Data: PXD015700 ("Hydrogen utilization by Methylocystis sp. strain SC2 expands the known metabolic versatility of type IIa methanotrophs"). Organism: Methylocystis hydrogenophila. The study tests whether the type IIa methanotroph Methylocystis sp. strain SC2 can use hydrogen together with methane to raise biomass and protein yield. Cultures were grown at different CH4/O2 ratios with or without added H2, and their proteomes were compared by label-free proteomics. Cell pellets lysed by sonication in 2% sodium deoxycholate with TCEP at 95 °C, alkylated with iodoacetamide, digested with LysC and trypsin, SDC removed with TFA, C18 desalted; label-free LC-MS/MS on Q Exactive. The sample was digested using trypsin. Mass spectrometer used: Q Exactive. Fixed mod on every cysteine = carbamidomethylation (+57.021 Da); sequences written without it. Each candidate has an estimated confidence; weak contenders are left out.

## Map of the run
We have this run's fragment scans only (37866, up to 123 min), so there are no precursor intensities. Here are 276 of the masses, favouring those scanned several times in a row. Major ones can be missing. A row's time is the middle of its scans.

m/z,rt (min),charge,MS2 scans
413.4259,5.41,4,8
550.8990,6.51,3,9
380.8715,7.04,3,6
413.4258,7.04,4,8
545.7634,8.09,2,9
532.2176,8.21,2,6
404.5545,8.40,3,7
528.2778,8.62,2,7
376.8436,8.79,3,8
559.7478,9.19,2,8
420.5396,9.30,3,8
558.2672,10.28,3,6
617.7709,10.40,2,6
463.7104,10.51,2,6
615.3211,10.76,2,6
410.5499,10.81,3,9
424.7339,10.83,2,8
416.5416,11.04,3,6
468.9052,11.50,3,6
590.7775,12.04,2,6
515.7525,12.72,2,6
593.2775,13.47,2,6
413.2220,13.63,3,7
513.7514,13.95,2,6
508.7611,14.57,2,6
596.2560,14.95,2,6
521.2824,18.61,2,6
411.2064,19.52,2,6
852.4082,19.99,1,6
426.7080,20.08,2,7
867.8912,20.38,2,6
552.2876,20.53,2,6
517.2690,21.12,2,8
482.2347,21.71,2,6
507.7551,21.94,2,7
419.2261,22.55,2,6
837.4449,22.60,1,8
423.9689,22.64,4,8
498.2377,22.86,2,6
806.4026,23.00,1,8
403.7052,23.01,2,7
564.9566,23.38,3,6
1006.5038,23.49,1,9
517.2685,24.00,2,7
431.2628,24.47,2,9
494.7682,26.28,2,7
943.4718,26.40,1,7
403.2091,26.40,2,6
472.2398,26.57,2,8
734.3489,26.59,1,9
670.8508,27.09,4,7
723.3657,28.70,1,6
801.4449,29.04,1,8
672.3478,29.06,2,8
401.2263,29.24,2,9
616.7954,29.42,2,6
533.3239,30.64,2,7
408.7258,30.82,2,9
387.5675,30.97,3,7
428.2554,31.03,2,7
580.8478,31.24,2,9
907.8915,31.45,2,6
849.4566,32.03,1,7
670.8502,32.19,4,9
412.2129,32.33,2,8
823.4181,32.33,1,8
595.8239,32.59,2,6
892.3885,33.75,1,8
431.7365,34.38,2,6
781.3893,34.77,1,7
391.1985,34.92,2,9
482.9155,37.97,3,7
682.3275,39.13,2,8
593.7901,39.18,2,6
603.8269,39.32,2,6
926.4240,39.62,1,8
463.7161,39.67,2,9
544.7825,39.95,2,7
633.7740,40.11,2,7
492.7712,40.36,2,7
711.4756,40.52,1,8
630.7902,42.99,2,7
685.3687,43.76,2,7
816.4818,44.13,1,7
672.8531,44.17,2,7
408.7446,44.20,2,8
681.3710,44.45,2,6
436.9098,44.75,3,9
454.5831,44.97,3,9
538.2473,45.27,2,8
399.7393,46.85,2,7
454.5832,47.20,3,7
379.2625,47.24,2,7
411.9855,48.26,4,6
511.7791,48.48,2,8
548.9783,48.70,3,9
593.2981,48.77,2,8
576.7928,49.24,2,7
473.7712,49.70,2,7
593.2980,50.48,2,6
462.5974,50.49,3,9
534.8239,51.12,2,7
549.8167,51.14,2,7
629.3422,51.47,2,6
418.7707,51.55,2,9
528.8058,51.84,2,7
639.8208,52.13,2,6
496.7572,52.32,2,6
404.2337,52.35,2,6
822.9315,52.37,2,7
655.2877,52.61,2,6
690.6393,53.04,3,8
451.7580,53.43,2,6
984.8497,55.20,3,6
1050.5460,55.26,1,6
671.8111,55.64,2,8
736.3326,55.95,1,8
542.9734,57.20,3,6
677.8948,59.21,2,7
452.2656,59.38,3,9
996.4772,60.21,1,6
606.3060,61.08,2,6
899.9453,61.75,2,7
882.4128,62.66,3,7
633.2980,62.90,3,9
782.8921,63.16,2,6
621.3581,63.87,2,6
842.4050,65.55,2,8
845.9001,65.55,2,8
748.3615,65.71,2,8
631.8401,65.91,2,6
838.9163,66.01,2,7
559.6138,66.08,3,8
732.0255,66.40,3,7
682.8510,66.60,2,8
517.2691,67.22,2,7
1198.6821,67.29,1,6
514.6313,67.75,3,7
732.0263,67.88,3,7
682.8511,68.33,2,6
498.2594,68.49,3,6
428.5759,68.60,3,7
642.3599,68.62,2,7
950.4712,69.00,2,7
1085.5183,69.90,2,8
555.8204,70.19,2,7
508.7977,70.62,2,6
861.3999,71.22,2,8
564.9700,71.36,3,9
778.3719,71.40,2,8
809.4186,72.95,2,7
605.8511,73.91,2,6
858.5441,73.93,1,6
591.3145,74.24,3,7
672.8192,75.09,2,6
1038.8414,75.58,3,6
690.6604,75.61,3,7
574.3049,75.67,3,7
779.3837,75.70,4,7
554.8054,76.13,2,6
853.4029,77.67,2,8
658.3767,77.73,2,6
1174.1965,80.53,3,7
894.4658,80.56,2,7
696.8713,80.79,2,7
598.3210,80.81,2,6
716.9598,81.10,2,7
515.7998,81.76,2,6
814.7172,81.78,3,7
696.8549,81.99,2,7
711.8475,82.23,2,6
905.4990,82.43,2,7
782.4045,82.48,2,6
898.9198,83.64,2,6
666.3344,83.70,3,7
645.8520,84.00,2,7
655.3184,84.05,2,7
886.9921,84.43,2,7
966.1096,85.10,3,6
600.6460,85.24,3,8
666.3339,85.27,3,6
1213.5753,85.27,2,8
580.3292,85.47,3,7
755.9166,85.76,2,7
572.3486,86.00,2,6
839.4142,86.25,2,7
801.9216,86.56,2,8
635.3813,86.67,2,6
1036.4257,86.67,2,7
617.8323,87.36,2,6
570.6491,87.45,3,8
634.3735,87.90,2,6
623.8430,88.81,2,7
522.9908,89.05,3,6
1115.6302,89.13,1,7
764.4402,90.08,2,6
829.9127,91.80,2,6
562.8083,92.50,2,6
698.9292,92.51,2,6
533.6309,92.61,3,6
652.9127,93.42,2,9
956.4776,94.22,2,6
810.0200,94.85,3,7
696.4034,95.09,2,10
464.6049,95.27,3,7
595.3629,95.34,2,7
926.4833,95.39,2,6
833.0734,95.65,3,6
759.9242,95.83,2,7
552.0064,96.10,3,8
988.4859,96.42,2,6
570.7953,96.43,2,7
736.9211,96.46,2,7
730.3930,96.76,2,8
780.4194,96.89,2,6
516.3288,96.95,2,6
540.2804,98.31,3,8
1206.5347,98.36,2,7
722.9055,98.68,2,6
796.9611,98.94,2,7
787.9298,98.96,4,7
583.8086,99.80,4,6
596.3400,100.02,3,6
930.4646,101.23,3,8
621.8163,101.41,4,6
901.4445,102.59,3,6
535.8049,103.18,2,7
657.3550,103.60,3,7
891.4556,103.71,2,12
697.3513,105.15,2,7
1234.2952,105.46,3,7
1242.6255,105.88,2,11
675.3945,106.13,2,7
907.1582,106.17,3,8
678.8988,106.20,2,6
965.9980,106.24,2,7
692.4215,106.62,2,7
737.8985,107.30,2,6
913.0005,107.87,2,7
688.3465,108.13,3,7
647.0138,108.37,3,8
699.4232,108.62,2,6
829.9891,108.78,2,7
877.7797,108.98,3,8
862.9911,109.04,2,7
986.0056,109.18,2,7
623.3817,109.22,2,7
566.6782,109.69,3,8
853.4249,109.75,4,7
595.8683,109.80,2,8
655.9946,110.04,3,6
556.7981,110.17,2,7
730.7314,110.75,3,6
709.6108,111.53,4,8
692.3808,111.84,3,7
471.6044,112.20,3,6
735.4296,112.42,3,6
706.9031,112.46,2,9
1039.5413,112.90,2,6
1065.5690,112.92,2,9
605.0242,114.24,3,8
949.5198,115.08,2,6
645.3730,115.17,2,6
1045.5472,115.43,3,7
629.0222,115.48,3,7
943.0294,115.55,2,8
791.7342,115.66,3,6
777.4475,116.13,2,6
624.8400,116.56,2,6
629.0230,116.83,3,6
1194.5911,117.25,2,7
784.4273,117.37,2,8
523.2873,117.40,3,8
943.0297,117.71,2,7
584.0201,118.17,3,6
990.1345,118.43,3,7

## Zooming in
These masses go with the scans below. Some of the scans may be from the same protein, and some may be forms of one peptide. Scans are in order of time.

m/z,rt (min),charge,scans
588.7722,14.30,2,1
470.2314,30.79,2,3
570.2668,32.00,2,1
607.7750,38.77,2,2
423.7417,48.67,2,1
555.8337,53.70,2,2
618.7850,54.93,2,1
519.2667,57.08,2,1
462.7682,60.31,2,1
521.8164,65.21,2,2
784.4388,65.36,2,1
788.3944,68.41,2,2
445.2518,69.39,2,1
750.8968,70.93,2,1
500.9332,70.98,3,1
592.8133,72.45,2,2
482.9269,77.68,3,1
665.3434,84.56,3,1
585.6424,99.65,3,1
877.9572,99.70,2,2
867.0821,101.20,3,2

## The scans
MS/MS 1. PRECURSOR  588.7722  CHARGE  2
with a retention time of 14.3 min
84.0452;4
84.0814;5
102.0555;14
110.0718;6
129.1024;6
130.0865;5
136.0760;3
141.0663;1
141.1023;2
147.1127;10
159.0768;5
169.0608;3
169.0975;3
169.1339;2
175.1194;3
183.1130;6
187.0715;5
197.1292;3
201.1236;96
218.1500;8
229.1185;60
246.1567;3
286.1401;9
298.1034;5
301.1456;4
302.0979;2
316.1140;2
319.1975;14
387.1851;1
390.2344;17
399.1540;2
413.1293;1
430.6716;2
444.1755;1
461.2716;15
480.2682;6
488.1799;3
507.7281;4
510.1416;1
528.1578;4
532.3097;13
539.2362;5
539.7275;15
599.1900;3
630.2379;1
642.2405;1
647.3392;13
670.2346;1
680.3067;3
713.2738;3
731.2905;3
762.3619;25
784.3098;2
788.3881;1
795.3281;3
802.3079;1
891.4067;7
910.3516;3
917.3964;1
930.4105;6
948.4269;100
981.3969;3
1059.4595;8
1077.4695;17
Fragment ions: 147.1127 [y1]; 218.1500 [y2]; 319.1975 [y3]; 390.2344 [y4]; 461.2716 [y5]; 532.3097 [y6]; 647.3392 [y7]; 762.3619 [y8]; 891.4067 [y9]; 948.4269 [y10]; 1077.4695 [y11]; 539.2362 [y11^2]; 229.1185 [b2]; 286.1401 [b3]; 129.1024 [y1-H2O]; 130.0865 [y1-NH3]; 930.4105 [y10-H2O]; 1059.4595 [y11-H2O]; 201.1236 [a2]; 159.0768 [int EG-CO]; 169.0608 [int EG-H2O]; 187.0715 [int EG]; 298.1034 [int EGE-H2O]; 302.0979 [int GED]; 316.1140 [int EGE]; 84.0452 [imm. E-H2O]; 84.0814 [imm. K-NH3]; 102.0555 [imm. E]
Leading candidate: VEGEDDAAATAK (prob. 0.99)
Protein: GDP-mannose pyrophosphatase (EHO51_06425, A0A3G8M354, Methylocystis rosea)

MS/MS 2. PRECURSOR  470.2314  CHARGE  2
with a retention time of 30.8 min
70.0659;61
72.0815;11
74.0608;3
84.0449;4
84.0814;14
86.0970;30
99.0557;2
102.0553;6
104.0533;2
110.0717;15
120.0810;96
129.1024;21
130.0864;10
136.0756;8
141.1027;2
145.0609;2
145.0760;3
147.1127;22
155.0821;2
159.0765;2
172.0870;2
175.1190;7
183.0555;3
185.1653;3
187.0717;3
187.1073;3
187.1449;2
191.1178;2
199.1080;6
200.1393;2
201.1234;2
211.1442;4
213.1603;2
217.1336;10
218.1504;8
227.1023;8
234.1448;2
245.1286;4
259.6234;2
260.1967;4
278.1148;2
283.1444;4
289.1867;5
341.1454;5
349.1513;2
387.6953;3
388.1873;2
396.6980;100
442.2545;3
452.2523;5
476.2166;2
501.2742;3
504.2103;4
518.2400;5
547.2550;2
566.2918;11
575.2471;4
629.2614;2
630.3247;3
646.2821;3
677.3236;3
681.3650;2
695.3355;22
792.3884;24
Fragment ions: none made
Leading candidate: none found

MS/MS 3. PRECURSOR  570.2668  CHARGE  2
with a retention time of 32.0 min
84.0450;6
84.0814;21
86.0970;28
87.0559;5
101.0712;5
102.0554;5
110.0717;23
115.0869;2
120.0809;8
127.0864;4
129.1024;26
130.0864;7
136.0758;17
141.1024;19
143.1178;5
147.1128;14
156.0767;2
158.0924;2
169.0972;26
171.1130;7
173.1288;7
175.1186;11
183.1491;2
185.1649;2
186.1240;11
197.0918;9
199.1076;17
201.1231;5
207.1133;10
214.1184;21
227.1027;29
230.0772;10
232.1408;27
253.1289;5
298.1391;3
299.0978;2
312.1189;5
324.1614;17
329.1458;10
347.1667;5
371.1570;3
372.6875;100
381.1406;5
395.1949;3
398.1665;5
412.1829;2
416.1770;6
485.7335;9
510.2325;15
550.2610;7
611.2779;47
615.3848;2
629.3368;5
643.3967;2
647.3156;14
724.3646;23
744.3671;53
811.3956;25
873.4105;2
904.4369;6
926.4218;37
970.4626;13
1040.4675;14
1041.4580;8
Fragment ions: 175.1186 [y1]; 232.1408 [y2]; 347.1667 [y3]; 510.2325 [y4]; 611.2779 [y5]; 724.3646 [y6]; 811.3956 [y7]; 926.4218 [y8]; 1040.4675 [y9]; 214.1184 [b2]; 329.1458 [b3]; 416.1770 [b4]; 158.0924 [y1-NH3]; 197.0918 [b2-NH3]; 312.1189 [b3-NH3]; 398.1665 [b4-H2O]; 186.1240 [a2]; 86.0970 [imm. L/I]; 87.0559 [imm. N]; 136.0758 [imm. Y]
Leading candidate: VNDSLTYDGR (prob. 0.99)
Protein: HdeD family acid-resistance protein (F7D13_04465, A0ABX6EFG9, Methylocystis rosea)

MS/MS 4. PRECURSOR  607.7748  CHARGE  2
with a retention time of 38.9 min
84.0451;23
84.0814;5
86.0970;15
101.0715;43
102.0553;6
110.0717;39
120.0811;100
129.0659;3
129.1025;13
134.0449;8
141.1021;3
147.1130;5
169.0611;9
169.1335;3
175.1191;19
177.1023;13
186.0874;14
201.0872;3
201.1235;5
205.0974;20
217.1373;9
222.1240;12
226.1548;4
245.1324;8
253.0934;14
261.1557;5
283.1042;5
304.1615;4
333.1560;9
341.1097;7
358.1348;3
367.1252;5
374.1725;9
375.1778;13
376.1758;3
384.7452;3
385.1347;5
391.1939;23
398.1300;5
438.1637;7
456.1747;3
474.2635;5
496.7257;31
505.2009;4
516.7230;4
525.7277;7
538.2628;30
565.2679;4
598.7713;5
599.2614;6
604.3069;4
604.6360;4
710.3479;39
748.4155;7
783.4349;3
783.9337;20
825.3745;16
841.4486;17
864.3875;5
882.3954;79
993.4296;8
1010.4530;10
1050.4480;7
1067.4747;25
Fragment ions: 175.1191 [y1]; 304.1615 [y2]; 391.1939 [y3]; 538.2628 [y4]; 710.3479 [y6]; 825.3745 [y7]; 882.3954 [y8]; 1010.4530 [y9]; 1067.4747 [y10]; 205.0974 [b2]; 333.1560 [b3]; 505.2009 [b5]; 864.3875 [y8-H2O]; 993.4296 [y9-NH3]; 496.7257 [y9-H2O^2]; 1050.4480 [y10-NH3]; 525.7277 [y10-NH3^2]; 177.1023 [a2]; 598.7713 [prec-H2O^2]; 599.2614 [prec-NH3^2]; 186.0874 [int GQ]; 358.1348 [int GQGD]; 84.0451 [imm. E-H2O]; 101.0715 [imm. Q]; 102.0553 [imm. E]; 120.0811 [imm. F]
Leading candidate: FGQGDTAFSER (prob. 0.99)
Protein: a variant or close relative of CreA family protein (F7D13_02500, A0ABX6EEB4, Methylocystis rosea)

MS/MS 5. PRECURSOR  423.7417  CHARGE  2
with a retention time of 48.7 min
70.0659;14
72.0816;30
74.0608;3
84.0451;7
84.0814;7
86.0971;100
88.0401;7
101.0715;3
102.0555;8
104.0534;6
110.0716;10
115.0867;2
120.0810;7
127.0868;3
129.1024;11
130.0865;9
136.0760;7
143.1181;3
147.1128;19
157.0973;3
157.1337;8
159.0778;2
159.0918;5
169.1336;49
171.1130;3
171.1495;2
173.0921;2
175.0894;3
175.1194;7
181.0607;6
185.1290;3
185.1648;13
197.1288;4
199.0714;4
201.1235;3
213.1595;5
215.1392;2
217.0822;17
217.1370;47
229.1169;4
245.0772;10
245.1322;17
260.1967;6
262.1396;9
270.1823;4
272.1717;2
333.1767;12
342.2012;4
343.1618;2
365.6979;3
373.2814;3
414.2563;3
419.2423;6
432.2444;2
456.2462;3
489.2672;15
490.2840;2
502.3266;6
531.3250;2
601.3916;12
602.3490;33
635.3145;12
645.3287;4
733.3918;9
Fragment ions: 147.1128 [y1]; 262.1396 [y2]; 333.1767 [y3]; 432.2444 [y4]; 489.2672 [y5]; 602.3490 [y6]; 733.3918 [y7]; 245.1322 [b2]; 129.1024 [y1-H2O]; 130.0865 [y1-NH3]; 217.1370 [a2]; 143.1181 [int LG-CO]; 157.0973 [int GV]; 171.1130 [int LG]; 270.1823 [int LGV]; 343.1618 [int GVAD]; 72.0816 [imm. V]; 84.0814 [imm. K-NH3]; 86.0971 [imm. L/I]; 88.0401 [imm. D]; 104.0534 [imm. M]
Leading candidate: LMLGVADK (prob. 0.99)
Protein: DNA polymerase III subunit gamma/tau (dnaX, A0A3G8M843, Methylocystis rosea)

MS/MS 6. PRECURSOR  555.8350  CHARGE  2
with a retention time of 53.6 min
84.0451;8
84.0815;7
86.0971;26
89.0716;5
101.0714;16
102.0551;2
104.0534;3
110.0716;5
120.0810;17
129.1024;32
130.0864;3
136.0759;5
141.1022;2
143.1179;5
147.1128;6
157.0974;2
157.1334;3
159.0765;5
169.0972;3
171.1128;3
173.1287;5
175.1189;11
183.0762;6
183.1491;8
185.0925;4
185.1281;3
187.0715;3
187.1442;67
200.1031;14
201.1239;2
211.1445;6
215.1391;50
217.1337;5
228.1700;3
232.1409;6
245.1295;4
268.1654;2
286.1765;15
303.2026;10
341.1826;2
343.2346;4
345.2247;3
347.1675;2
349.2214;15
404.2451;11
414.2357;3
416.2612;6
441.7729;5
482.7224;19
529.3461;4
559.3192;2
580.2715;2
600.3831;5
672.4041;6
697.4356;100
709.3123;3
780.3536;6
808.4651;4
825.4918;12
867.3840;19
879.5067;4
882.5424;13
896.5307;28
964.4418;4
Fragment ions: 175.1189 [y1]; 345.2247 [y3]; 416.2612 [y4]; 529.3461 [y5]; 600.3831 [y6]; 697.4356 [y7]; 349.2214 [y7^2]; 825.4918 [y8]; 896.5307 [y9]; 215.1391 [b2]; 286.1765 [b3]; 414.2357 [b4]; 808.4651 [y8-NH3]; 879.5067 [y9-NH3]; 268.1654 [b3-H2O]; 187.1442 [a2]; 141.1022 [int PA-CO]; 143.1179 [int AV-CO]; 157.1334 [int LA-CO]; 169.0972 [int PA]; 171.1128 [int AV]; 185.1281 [int LA]; 200.1031 [int AQ]; 84.0451 [imm. Q-NH3]; 86.0971 [imm. L/I]; 101.0714 [imm. Q]
Leading candidate: TLAQPALAAVR (prob. 0.99)
Protein: a variant or close relative of Valine--tRNA ligase (valS, A0ABX6EME2, Methylocystis rosea)

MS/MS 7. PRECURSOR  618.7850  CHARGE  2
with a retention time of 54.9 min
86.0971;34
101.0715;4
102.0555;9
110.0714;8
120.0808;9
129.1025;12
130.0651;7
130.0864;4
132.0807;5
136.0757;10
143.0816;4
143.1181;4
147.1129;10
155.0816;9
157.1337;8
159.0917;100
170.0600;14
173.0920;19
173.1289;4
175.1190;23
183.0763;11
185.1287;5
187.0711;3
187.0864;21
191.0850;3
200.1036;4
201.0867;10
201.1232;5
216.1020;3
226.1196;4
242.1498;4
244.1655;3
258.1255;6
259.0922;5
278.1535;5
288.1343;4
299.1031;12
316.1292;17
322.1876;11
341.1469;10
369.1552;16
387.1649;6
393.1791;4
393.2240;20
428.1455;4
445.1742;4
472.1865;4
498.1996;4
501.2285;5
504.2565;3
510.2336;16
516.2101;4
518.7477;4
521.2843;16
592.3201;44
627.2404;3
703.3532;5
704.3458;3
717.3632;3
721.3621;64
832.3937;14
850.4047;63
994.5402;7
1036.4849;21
Fragment ions: none made
Leading candidate: unassigned

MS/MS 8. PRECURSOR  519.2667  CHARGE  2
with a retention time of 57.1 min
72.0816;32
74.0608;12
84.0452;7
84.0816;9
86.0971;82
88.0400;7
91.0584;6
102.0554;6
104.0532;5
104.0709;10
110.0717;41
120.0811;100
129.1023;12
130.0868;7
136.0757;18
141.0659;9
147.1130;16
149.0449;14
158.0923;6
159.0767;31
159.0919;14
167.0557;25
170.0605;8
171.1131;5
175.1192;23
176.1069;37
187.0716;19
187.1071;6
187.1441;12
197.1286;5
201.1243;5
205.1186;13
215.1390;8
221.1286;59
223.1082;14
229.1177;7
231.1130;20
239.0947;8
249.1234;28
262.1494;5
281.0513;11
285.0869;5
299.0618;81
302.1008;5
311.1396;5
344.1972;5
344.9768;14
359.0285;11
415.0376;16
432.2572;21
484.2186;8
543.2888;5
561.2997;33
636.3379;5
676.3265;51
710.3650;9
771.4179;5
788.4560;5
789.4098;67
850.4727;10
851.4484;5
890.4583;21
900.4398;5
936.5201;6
Fragment ions: 175.1192 [y1]; 262.1494 [y2]; 432.2572 [y4]; 561.2997 [y5]; 676.3265 [y6]; 789.4098 [y7]; 890.4583 [y8]; 249.1234 [b2]; 158.0923 [y1-NH3]; 543.2888 [y5-H2O]; 231.1130 [b2-H2O]; 344.1972 [b3-H2O]; 221.1286 [a2]; 159.0767 [int EG-CO]; 171.1131 [int GL]; 187.0716 [int EG]; 187.1441 [int TL-CO]; 197.1286 [int TL-H2O]; 201.1243 [int LS]; 215.1390 [int TL]; 229.1177 [int LD]; 302.1008 [int DEG]; 74.0608 [imm. T]; 84.0452 [imm. E-H2O]; 86.0971 [imm. L/I]; 88.0400 [imm. D]; 102.0554 [imm. E]; 120.0811 [imm. F]
Leading candidate: FTLDEGLSR (prob. 0.99)
Protein: Valine--tRNA ligase (valS, A0ABX6EME2, Methylocystis rosea)

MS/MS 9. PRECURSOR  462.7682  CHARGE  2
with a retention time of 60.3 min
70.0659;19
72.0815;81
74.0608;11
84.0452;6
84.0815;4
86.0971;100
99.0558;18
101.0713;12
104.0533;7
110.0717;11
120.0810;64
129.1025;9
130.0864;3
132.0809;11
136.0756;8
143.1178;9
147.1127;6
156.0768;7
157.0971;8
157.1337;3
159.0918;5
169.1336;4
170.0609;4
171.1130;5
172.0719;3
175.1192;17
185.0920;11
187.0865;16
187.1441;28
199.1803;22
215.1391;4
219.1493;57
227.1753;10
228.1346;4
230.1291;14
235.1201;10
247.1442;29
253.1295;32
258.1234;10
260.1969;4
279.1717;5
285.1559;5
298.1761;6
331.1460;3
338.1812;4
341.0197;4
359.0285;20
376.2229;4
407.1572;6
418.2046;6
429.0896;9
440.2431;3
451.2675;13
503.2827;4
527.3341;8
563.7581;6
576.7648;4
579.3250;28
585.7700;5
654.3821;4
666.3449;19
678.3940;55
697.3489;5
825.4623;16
Fragment ions: 175.1192 [y1]; 338.1812 [y2]; 451.2675 [y3]; 579.3250 [y4]; 678.3940 [y5]; 825.4623 [y6]; 247.1442 [b2]; 219.1493 [a2]; 228.1346 [int VQ]; 72.0815 [imm. V]; 84.0452 [imm. Q-NH3]; 86.0971 [imm. L/I]; 101.0713 [imm. Q]; 120.0810 [imm. F]; 136.0756 [imm. Y]
Leading candidate: VFVQLYR (prob. 0.99)
Protein: Valine--tRNA ligase (valS, A0ABX6EME2, Methylocystis rosea)

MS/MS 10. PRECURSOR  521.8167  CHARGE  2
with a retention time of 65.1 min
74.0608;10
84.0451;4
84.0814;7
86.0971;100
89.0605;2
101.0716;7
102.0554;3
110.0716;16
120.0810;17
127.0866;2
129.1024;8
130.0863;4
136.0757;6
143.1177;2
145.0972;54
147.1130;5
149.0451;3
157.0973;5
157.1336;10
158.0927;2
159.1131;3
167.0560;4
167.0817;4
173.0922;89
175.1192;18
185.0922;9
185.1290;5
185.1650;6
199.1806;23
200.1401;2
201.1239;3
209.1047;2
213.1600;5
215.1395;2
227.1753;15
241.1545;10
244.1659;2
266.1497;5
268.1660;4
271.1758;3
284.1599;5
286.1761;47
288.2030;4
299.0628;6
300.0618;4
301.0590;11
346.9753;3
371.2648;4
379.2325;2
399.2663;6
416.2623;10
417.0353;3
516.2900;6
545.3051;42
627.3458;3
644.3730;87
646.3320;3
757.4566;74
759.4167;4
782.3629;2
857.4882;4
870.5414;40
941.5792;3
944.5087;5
Fragment ions: 175.1192 [y1]; 288.2030 [y2]; 416.2623 [y3]; 545.3051 [y4]; 644.3730 [y5]; 757.4566 [y6]; 379.2325 [y6^2]; 870.5414 [y7]; 941.5792 [y8]; 173.0922 [b2]; 286.1761 [b3]; 158.0927 [y1-NH3]; 271.1758 [y2-NH3]; 627.3458 [y5-NH3]; 268.1660 [b3-H2O]; 74.0608 [a1]; 145.0972 [a2]; 157.1336 [int AL-CO]; 185.1290 [int AL]; 185.1650 [int LV-CO]; 199.1806 [int LL-CO]; 213.1600 [int LV]; 227.1753 [int LL]; 84.0451 [imm. E-H2O]; 86.0971 [imm. L/I]; 101.0716 [imm. Q]; 102.0554 [imm. E]
Leading candidate: TALLVEQLR (prob. 0.99)
Protein: GDP-mannose pyrophosphatase (EHO51_06425, A0A3G8M354, Methylocystis rosea)

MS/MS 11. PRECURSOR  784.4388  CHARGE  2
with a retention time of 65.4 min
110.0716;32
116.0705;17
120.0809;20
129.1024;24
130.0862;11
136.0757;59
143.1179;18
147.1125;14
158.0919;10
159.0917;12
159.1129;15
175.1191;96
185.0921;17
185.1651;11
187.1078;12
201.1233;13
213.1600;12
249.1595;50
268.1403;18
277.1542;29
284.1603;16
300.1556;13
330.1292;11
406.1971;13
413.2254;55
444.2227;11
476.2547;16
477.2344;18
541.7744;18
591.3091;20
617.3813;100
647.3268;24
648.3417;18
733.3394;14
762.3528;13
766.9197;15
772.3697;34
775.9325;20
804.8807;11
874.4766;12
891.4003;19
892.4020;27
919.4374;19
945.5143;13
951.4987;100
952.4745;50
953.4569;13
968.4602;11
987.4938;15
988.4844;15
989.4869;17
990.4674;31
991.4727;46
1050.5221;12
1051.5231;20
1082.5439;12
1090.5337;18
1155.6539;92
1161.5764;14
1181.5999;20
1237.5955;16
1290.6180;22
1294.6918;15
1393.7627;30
Fragment ions: 175.1191 [y1]; 617.3813 [y5]; 874.4766 [y8]; 945.5143 [y9]; 1155.6539 [y11]; 413.2254 [b4]; 951.4987 [b10]; 476.2547 [b10^2]; 1082.5439 [b11]; 541.7744 [b11^2]; 1181.5999 [b12]; 591.3091 [b12^2]; 1294.6918 [b13]; 1393.7627 [b14]; 158.0919 [y1-NH3]; 775.9325 [prec-NH3^2]
Leading candidate: GAQRPLAAADMVLVR (prob. 0.99)
Protein: a variant or close relative of DNA polymerase III subunit gamma/tau (dnaX, A0A3G8M843, Methylocystis rosea)

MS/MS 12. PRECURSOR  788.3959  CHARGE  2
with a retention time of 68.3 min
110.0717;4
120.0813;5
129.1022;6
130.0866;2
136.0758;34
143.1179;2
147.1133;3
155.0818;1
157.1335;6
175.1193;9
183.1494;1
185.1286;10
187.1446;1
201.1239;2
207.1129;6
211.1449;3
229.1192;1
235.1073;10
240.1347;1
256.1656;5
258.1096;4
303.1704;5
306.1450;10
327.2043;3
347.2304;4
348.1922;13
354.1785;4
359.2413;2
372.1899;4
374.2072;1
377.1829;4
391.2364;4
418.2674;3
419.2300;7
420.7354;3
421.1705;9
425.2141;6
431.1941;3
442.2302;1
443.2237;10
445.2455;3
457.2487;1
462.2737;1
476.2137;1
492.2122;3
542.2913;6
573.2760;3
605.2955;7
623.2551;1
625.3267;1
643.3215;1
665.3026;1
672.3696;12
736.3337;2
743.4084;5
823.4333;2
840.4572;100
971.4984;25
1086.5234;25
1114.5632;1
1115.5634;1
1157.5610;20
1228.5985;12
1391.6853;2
Fragment ions: 175.1193 [y1]; 359.2413 [y3]; 743.4084 [y7]; 840.4572 [y8]; 420.7354 [y8^2]; 971.4984 [y9]; 1086.5234 [y10]; 1157.5610 [y11]; 1228.5985 [y12]; 185.1286 [b2]; 348.1922 [b3]; 419.2300 [b4]; 605.2955 [b6]; 736.3337 [b7]; 542.2913 [y5-NH3]; 823.4333 [y8-NH3]; 157.1335 [a2]; 391.2364 [a4]; 207.1129 [int AY-CO]; 235.1073 [int AY]; 258.1096 [int AAD]; 306.1450 [int AYA]; 377.1829 [int AYAA]; 421.1705 [int YAAD]; 136.0758 [imm. Y]
Leading candidate: LAYAADMPSPAEALR (prob. 0.99)
Protein: DNA polymerase III subunit gamma/tau (dnaX, A0A3G8M843, Methylocystis rosea)

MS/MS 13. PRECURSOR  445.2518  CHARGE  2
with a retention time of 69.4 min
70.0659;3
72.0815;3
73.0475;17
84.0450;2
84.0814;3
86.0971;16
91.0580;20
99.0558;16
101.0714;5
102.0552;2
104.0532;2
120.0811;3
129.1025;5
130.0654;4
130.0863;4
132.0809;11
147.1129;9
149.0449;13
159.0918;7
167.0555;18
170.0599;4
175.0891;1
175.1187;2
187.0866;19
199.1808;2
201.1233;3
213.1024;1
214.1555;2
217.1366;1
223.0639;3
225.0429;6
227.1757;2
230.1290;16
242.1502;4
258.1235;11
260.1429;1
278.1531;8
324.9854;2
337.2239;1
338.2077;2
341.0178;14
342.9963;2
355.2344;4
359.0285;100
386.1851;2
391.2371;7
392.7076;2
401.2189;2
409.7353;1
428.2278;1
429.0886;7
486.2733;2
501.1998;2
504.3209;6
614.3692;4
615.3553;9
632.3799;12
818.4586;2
Fragment ions: 147.1129 [y1]; 278.1531 [y2]; 391.2371 [y3]; 504.3209 [y4]; 632.3799 [y5]; 818.4586 [y6]; 409.7353 [y6^2]; 258.1235 [b2]; 386.1851 [b3]; 129.1025 [y1-H2O]; 130.0863 [y1-NH3]; 260.1429 [y2-H2O]; 615.3553 [y5-NH3]; 401.2189 [y6-NH3^2]; 230.1290 [a2]; 355.2344 [int QIL]; 428.2278 [int WQI]; 486.2733 [int QILM]; 84.0450 [imm. Q-NH3]; 84.0814 [imm. K-NH3]; 86.0971 [imm. L/I]; 101.0714 [imm. Q]; 104.0532 [imm. M]; 159.0918 [imm. W]
Leading candidate: AWQILMK (prob. 0.99)
Protein: DNA polymerase III subunit gamma/tau (dnaX, A0A3G8M843, Methylocystis rosea)

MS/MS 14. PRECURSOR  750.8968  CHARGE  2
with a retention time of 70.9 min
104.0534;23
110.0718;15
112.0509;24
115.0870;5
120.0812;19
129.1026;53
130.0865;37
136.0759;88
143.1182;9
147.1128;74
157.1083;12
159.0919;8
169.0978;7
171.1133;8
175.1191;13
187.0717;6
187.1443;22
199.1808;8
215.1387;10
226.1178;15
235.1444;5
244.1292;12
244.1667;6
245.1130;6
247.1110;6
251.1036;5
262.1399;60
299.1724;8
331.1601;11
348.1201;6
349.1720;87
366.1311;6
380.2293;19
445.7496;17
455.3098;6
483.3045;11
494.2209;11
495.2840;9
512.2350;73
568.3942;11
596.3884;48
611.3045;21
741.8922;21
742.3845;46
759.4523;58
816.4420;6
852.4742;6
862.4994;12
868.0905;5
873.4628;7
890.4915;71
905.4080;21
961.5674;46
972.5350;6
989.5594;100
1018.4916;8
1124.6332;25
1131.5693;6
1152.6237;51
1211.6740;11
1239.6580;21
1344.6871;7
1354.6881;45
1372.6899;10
Fragment ions: 147.1128 [y1]; 262.1399 [y2]; 349.1720 [y3]; 512.2350 [y4]; 611.3045 [y5]; 905.4080 [y7]; 1018.4916 [y8]; 1131.5693 [y9]; 1344.6871 [y11]; 483.3045 [b4]; 596.3884 [b5]; 759.4523 [b6]; 380.2293 [b6^2]; 890.4915 [b7]; 445.7496 [b7^2]; 989.5594 [b8]; 495.2840 [b8^2]; 1152.6237 [b9]; 1239.6580 [b10]; 1354.6881 [b11]; 129.1026 [y1-H2O]; 130.0865 [y1-NH3]; 244.1292 [y2-H2O]; 245.1130 [y2-NH3]; 331.1601 [y3-H2O]; 494.2209 [y4-H2O]; 873.4628 [b7-NH3]; 972.5350 [b8-NH3]; 455.3098 [a4]; 568.3942 [a5]; 862.4994 [a7]; 961.5674 [a8]; 1124.6332 [a9]; 741.8922 [prec-H2O^2]; 742.3845 [prec-NH3^2]; 251.1036 [int YS]; 348.1201 [int YSD-H2O]; 366.1311 [int YSD]; 104.0534 [imm. M]; 136.0759 [imm. Y]
Leading candidate: RNVLIYMVYSDK (prob. 0.99)
Protein: CreA family protein (F7D13_02500, A0ABX6EEB4, Methylocystis rosea)

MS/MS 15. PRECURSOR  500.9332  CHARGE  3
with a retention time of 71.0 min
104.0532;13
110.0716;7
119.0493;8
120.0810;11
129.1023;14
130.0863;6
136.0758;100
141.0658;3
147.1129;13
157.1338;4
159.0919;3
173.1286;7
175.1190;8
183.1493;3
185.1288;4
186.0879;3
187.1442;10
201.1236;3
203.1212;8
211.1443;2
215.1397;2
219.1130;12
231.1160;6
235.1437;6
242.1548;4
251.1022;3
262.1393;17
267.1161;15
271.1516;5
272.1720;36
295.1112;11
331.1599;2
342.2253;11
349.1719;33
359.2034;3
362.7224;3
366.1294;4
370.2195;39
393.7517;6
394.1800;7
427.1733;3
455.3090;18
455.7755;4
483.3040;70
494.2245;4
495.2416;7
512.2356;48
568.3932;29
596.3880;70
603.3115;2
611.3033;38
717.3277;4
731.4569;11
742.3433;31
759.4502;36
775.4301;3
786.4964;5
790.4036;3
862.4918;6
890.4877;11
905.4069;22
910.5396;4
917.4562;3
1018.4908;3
The same neutral mass as scan 14, at another charge and at about the same time. The peaks in common include that scan's b7, y1, y2, y3, y4, y5, y7 and y8.
Fragment ions: 147.1129 [y1]; 262.1393 [y2]; 349.1719 [y3]; 512.2356 [y4]; 611.3033 [y5]; 742.3433 [y6]; 905.4069 [y7]; 1018.4908 [y8]; 271.1516 [b2]; 370.2195 [b3]; 483.3040 [b4]; 242.1548 [b4^2]; 596.3880 [b5]; 759.4502 [b6]; 890.4877 [b7]; 129.1023 [y1-H2O]; 130.0863 [y1-NH3]; 331.1599 [y3-H2O]; 494.2245 [y4-H2O]; 342.2253 [a3]; 455.3090 [a4]; 568.3932 [a5]; 731.4569 [a6]; 862.4918 [a7]; 203.1212 [int MV-CO]; 231.1160 [int MV]; 251.1022 [int YS]; 267.1161 [int YM-CO]; 295.1112 [int YM]; 366.1294 [int YSD]; 394.1800 [int YMV]; 104.0532 [imm. M]; 136.0758 [imm. Y]
Leading candidate: RNVLIYMVYSDK (prob. 0.99)
Protein: CreA family protein (F7D13_02500, A0ABX6EEB4, Methylocystis rosea)

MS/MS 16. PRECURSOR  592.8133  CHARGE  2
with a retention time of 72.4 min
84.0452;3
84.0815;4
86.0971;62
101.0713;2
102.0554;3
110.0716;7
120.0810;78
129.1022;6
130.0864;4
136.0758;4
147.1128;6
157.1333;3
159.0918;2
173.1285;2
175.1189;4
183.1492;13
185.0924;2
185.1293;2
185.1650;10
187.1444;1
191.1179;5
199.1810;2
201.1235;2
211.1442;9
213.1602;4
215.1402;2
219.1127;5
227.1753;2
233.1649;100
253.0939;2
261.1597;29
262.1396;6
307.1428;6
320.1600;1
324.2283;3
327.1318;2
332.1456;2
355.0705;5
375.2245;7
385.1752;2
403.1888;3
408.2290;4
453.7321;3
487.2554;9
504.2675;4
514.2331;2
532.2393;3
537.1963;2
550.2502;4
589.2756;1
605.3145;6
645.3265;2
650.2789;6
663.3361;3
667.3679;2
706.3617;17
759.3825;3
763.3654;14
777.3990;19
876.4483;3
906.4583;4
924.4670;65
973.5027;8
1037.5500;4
Fragment ions: 147.1128 [y1]; 262.1396 [y2]; 375.2245 [y3]; 504.2675 [y4]; 605.3145 [y5]; 706.3617 [y6]; 777.3990 [y7]; 924.4670 [y8]; 1037.5500 [y9]; 261.1597 [b2]; 408.2290 [b3]; 129.1022 [y1-H2O]; 130.0864 [y1-NH3]; 759.3825 [y7-H2O]; 906.4583 [y8-H2O]; 453.7321 [y8-H2O^2]; 233.1649 [a2]; 191.1179 [int FA-CO]; 219.1127 [int FA]; 320.1600 [int FAT]; 332.1456 [int TTE]; 84.0452 [imm. E-H2O]; 84.0815 [imm. K-NH3]; 86.0971 [imm. L/I]; 102.0554 [imm. E]; 120.0810 [imm. F]
Leading candidate: FIFATTEIDK (prob. 0.99)
Protein: DNA polymerase III subunit gamma/tau (dnaX, A0A3G8M843, Methylocystis rosea)
Likely co-fragmented peptide: VIPIIIDDCK, charge 2, m/z 593.33; its peaks: 213.1602 [b2]; 307.1428 [y2]; 537.1963 [y4]; 650.2789 [y5]; 763.3654 [y6]; 876.4483 [y7]; 973.5027 [y8]

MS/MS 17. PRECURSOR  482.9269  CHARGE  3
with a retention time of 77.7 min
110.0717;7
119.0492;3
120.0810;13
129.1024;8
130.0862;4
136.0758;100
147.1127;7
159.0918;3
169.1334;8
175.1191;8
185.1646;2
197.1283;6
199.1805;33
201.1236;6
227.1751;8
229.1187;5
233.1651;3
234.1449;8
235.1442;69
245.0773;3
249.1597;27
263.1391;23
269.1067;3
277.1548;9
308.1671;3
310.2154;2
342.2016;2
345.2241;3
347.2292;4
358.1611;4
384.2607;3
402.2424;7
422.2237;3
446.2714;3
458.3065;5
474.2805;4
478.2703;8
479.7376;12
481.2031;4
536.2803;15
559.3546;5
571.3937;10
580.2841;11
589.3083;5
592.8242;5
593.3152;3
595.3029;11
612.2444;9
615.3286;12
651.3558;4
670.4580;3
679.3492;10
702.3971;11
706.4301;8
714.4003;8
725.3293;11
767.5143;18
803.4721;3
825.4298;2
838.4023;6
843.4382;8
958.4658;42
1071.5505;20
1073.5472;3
Fragment ions: 147.1127 [y1]; 234.1449 [y2]; 347.2292 [y3]; 478.2703 [y4]; 615.3286 [y5]; 308.1671 [y5^2]; 714.4003 [y6]; 843.4382 [y7]; 422.2237 [y7^2]; 958.4658 [y8]; 479.7376 [y8^2]; 1071.5505 [y9]; 536.2803 [y9^2]; 592.8242 [y10^2]; 263.1391 [b2]; 129.1024 [y1-H2O]; 130.0862 [y1-NH3]; 825.4298 [y7-H2O]; 235.1442 [a2]; 199.1805 [int II-CO]; 201.1236 [int LS]; 227.1751 [int II]; 229.1187 [int ID]; 245.0773 [int DE]; 249.1597 [int YI-CO]; 269.1067 [int HM]; 277.1548 [int YI]; 342.2016 [int IID]; 358.1611 [int IDE]; 481.2031 [int DEVH]; 110.0717 [imm. H]; 136.0758 [imm. Y]
Leading candidate: VYIIDEVHMLSK (prob. 0.99)
Protein: DNA polymerase III subunit gamma/tau (dnaX, A0A3G8M843, Methylocystis rosea)

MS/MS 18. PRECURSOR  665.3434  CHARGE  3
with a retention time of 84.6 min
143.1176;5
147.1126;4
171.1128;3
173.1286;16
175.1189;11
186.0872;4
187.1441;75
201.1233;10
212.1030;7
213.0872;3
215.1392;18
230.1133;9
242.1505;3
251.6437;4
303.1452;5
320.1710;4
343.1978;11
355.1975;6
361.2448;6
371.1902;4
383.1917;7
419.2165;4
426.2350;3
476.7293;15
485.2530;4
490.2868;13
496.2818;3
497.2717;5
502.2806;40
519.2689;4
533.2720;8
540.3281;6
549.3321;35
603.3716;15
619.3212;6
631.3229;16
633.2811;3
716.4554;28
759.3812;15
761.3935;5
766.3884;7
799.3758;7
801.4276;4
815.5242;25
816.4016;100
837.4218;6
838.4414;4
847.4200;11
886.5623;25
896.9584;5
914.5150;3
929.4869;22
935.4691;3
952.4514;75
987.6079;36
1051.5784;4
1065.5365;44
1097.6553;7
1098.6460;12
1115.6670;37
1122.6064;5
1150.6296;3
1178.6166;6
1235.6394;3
Fragment ions: none made
Leading candidate: not identified

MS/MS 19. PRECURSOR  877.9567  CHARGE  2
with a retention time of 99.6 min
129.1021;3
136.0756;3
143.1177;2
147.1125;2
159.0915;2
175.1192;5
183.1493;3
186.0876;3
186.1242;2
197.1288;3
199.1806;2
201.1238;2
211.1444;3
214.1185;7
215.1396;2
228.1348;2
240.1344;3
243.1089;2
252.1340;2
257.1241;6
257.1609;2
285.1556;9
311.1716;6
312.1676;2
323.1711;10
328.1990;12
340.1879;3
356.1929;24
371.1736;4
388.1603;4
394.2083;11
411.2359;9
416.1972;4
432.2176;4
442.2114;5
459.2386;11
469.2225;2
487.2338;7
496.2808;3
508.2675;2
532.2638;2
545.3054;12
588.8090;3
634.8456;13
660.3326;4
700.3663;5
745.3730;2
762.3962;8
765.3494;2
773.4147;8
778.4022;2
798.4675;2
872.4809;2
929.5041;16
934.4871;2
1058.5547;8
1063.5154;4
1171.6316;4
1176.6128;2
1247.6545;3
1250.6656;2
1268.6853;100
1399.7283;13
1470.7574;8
Fragment ions: 175.1192 [y1]; 432.2176 [y4]; 545.3054 [y5]; 660.3326 [y6]; 773.4147 [y7]; 872.4809 [y8]; 929.5041 [y9]; 1058.5547 [y10]; 1171.6316 [y11]; 1268.6853 [y12]; 634.8456 [y12^2]; 1399.7283 [y13]; 700.3663 [y13^2]; 1470.7574 [y14]; 214.1185 [b3]; 285.1556 [b4]; 356.1929 [b5]; 487.2338 [b6]; 1250.6656 [y12-H2O]; 762.3962 [y15-H2O^2]; 469.2225 [b6-H2O]; 186.1242 [a3]; 257.1609 [a4]; 328.1990 [a5]; 459.2386 [a6]; 183.1493 [int PL-CO]; 211.1444 [int PL]; 228.1348 [int GVA]; 340.1879 [int PLE]; 371.1736 [int AAMP]
Leading candidate: GGVAAMPLEGVIDLGAER (prob. 0.99)
Protein: Valine--tRNA ligase (valS, A0ABX6EME2, Methylocystis rosea)

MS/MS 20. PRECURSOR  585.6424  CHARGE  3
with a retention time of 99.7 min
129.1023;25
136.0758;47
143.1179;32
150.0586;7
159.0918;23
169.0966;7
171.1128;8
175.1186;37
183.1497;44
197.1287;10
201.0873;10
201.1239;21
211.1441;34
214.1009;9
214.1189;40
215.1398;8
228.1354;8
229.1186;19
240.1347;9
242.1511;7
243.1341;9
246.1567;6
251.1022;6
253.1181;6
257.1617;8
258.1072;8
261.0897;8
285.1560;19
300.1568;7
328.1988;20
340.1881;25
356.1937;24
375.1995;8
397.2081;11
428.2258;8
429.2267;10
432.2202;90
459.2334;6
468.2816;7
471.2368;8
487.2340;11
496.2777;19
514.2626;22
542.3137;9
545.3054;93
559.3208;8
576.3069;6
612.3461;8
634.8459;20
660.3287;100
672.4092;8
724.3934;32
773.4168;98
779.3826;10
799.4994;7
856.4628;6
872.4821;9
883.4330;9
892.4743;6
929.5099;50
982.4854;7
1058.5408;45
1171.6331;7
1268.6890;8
Same neutral mass as scan 19, at another charge and at about the same time. Shared peaks include that scan's y6, y7, y8, y9, y10, y11, y12 and y12^2.
Fragment ions: 175.1186 [y1]; 375.1995 [y3]; 432.2202 [y4]; 545.3054 [y5]; 660.3287 [y6]; 773.4168 [y7]; 872.4821 [y8]; 929.5099 [y9]; 1058.5408 [y10]; 1171.6331 [y11]; 1268.6890 [y12]; 634.8459 [y12^2]; 214.1189 [b3]; 285.1560 [b4]; 356.1937 [b5]; 487.2340 [b6]; 883.4330 [b10]; 257.1617 [a4]; 328.1988 [a5]; 143.1179 [int VA-CO]; 171.1128 [int VA]; 183.1497 [int PL-CO]; 201.0873 [int AE]; 201.1239 [int ID-CO]; 211.1441 [int PL]; 215.1398 [int LE-CO]; 228.1354 [int GVA]; 229.1186 [int ID]; 242.1511 [int VAA]; 243.1341 [int LE]; 258.1072 [int GAE]; 300.1568 [int LEG]; 340.1881 [int PLE]; 397.2081 [int PLEG]; 496.2777 [int PLEGV]
Leading candidate: GGVAAMPLEGVIDLGAER (prob. 0.99)
Protein: Valine--tRNA ligase (valS, A0ABX6EME2, Methylocystis rosea)
Likely co-fragmented peptide: RDEIPIEETLEALAR, charge 3, m/z 585.65; its peaks: 246.1567 [y2]; 514.2626 [b4]; 559.3208 [y5]; 672.4092 [y6]; 982.4854 [b8]

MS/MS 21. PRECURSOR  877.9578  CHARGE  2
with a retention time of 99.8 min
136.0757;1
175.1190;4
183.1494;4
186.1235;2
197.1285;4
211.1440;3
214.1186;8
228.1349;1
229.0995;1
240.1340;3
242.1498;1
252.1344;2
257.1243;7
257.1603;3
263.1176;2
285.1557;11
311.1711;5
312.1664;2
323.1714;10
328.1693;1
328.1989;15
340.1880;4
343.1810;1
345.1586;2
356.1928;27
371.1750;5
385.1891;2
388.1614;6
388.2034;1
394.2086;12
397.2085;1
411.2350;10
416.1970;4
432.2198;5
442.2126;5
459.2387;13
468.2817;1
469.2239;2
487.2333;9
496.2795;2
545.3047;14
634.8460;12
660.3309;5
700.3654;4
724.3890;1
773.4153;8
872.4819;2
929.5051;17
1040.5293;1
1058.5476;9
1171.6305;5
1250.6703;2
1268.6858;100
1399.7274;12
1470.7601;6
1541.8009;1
The same precursor as scan 19 and at about the same time. Recurring here: scan 19's y9, y10, y11, y12, y12^2, y13, y13^2 and y14.
Fragment ions: 175.1190 [y1]; 432.2198 [y4]; 545.3047 [y5]; 660.3309 [y6]; 773.4153 [y7]; 872.4819 [y8]; 929.5051 [y9]; 1058.5476 [y10]; 1171.6305 [y11]; 1268.6858 [y12]; 634.8460 [y12^2]; 1399.7274 [y13]; 700.3654 [y13^2]; 1470.7601 [y14]; 1541.8009 [y15]; 214.1186 [b3]; 285.1557 [b4]; 356.1928 [b5]; 487.2333 [b6]; 1040.5293 [y10-H2O]; 1250.6703 [y12-H2O]; 469.2239 [b6-H2O]; 186.1235 [a3]; 257.1603 [a4]; 328.1989 [a5]; 459.2387 [a6]; 183.1494 [int PL-CO]; 211.1440 [int PL]; 228.1349 [int GVA]; 229.0995 [int MP]; 242.1498 [int VAA]; 340.1880 [int PLE]; 371.1750 [int AAMP]; 397.2085 [int PLEG]; 496.2795 [int PLEGV]
Leading candidate: GGVAAMPLEGVIDLGAER (prob. 0.99)
Protein: Valine--tRNA ligase (valS, A0ABX6EME2, Methylocystis rosea)

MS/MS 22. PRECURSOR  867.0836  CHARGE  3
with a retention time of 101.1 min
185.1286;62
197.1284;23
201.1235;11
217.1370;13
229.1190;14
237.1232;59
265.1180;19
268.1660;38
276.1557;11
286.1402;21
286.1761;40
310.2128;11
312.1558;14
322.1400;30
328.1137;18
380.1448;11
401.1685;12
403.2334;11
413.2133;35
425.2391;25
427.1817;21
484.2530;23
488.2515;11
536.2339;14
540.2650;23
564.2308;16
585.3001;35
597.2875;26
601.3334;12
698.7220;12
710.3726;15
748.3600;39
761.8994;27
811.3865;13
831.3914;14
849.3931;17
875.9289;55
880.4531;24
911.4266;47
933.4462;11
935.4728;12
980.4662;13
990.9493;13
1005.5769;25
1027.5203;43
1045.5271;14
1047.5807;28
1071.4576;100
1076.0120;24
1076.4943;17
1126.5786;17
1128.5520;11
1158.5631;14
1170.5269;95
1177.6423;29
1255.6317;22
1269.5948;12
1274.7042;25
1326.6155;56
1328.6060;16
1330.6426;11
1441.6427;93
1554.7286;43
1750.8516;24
Fragment ions: 276.1557 [y2]; 413.2133 [y3]; 484.2530 [y4]; 585.3001 [y5]; 748.3600 [y6]; 911.4266 [y7]; 1071.4576 [y8]; 536.2339 [y8^2]; 1170.5269 [y9]; 1269.5948 [y10]; 1326.6155 [y11]; 1441.6427 [y12]; 1554.7286 [y13]; 1750.8516 [y15]; 875.9289 [y15^2]; 933.4462 [y16^2]; 990.9493 [y17^2]; 1076.0120 [y19^2]; 185.1286 [b2]; 286.1761 [b3]; 849.3931 [b8]; 1045.5271 [b10]; 1330.6426 [b13]; 268.1660 [b3-H2O]; 488.2515 [b5-H2O]; 601.3334 [b6-H2O]; 831.3914 [b8-H2O]; 1027.5203 [b10-H2O]; 1255.6317 [b12-H2O]; 197.1284 [int PV]; 201.1235 [int ID-CO]; 229.1190 [int ID]; 237.1232 [int TY-CO]; 265.1180 [int TY]; 286.1402 [int GID]; 310.2128 [int PVI]; 312.1558 [int DPV]; 322.1400 [int TYG]; 328.1137 [int DDP]; 401.1685 [int GIDD]; 425.2391 [int DPVI]; 427.1817 [int DDPV]
Leading candidate: LATYGIDDPVIDGVVCYYTAHEK (prob. 0.99)
Protein: CreA family protein (F7D13_02500, A0ABX6EEB4, Methylocystis rosea)

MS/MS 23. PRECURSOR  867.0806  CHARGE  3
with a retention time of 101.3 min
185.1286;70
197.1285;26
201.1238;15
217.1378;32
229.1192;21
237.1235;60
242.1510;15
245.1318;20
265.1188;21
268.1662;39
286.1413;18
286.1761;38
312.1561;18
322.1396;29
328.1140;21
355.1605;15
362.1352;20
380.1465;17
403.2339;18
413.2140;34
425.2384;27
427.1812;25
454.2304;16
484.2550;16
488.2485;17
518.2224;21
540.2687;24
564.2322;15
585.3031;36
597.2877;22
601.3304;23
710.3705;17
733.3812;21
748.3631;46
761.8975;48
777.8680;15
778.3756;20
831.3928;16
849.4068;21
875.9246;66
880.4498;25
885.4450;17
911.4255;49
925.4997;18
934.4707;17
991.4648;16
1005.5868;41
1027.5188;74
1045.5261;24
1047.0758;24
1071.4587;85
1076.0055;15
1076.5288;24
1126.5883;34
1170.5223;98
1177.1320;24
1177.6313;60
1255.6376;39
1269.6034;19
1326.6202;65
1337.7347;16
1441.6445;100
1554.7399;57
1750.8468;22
Same precursor as scan 22 and at about the same time. The peaks in common include scan 22's y9, y10, y11, y12, y13, y15, y15^2 and y19^2.
Fragment ions: 413.2140 [y3]; 484.2550 [y4]; 585.3031 [y5]; 748.3631 [y6]; 911.4255 [y7]; 1071.4587 [y8]; 1170.5223 [y9]; 1269.6034 [y10]; 1326.6202 [y11]; 1441.6445 [y12]; 1554.7399 [y13]; 777.8680 [y13^2]; 1750.8468 [y15]; 875.9246 [y15^2]; 1076.0055 [y19^2]; 185.1286 [b2]; 286.1761 [b3]; 849.4068 [b8]; 1045.5261 [b10]; 268.1662 [b3-H2O]; 488.2485 [b5-H2O]; 601.3304 [b6-H2O]; 831.3928 [b8-H2O]; 1027.5188 [b10-H2O]; 1255.6376 [b12-H2O]; 197.1285 [int PV]; 201.1238 [int ID-CO]; 229.1192 [int ID]; 237.1235 [int TY-CO]; 265.1188 [int TY]; 286.1413 [int GID]; 312.1561 [int DPV]; 322.1396 [int TYG]; 328.1140 [int DDP]; 425.2384 [int DPVI]; 427.1812 [int DDPV]; 778.3756 [y13^2 isotope]
Leading candidate: LATYGIDDPVIDGVVCYYTAHEK (prob. 0.99)
Protein: CreA family protein (F7D13_02500, A0ABX6EEB4, Methylocystis rosea)

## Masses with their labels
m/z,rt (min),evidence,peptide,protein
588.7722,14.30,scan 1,VEGEDDAAATAK,GDP-mannose pyrophosphatase (A0A3G8M354)
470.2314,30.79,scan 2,unassigned,-
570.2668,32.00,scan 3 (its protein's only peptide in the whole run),VNDSLTYDGR,HdeD family acid-resistance protein (A0ABX6EFG9) (rests on one peptide)
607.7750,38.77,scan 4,FGQGDTAFSER,a variant or close relative of CreA family protein (A0ABX6EEB4)
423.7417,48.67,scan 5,LMLGVADK,dnaX
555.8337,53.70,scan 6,TLAQPALAAVR,a variant or close relative of valS
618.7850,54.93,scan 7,unassigned,-
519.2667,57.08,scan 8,FTLDEGLSR,valS
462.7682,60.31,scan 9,VFVQLYR,valS
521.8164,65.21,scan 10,TALLVEQLR,GDP-mannose pyrophosphatase (A0A3G8M354)
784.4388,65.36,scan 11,GAQRPLAAADMVLVR,a variant or close relative of dnaX
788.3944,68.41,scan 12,LAYAADMPSPAEALR,dnaX
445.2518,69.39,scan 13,AWQILMK,dnaX
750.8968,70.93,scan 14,RNVLIYMVYSDK,CreA family protein (A0ABX6EEB4)
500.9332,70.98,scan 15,RNVLIYMVYSDK,CreA family protein (A0ABX6EEB4)
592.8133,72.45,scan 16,FIFATTEIDK,dnaX
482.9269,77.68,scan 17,VYIIDEVHMLSK,dnaX
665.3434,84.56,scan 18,unassigned,-
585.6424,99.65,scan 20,GGVAAMPLEGVIDLGAER,valS
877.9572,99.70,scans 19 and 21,GGVAAMPLEGVIDLGAER,valS
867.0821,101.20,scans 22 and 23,LATYGIDDPVIDGVVCYYTAHEK,CreA family protein (A0ABX6EEB4)

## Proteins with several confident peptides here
- Scans 1 and 10: 2 peptides of GDP-mannose pyrophosphatase (EHO51_06425, A0A3G8M354, Methylocystis rosea). These scans cover residues 53-61 and 81-92 of its 189 residues.
- Scans 4, 14, 15, 22 and 23: 3 peptides of CreA family protein (F7D13_02500, A0ABX6EEB4, Methylocystis rosea) or of its close relatives.
- Scans 5, 11, 12, 13, 16 and 17: 6 peptides of DNA polymerase III subunit gamma/tau (dnaX, A0A3G8M843, Methylocystis rosea) or of its close relatives.
- Scans 6, 8, 9, 19, 20 and 21: 4 peptides of Valine--tRNA ligase (valS, A0ABX6EME2, Methylocystis rosea) or of its close relatives.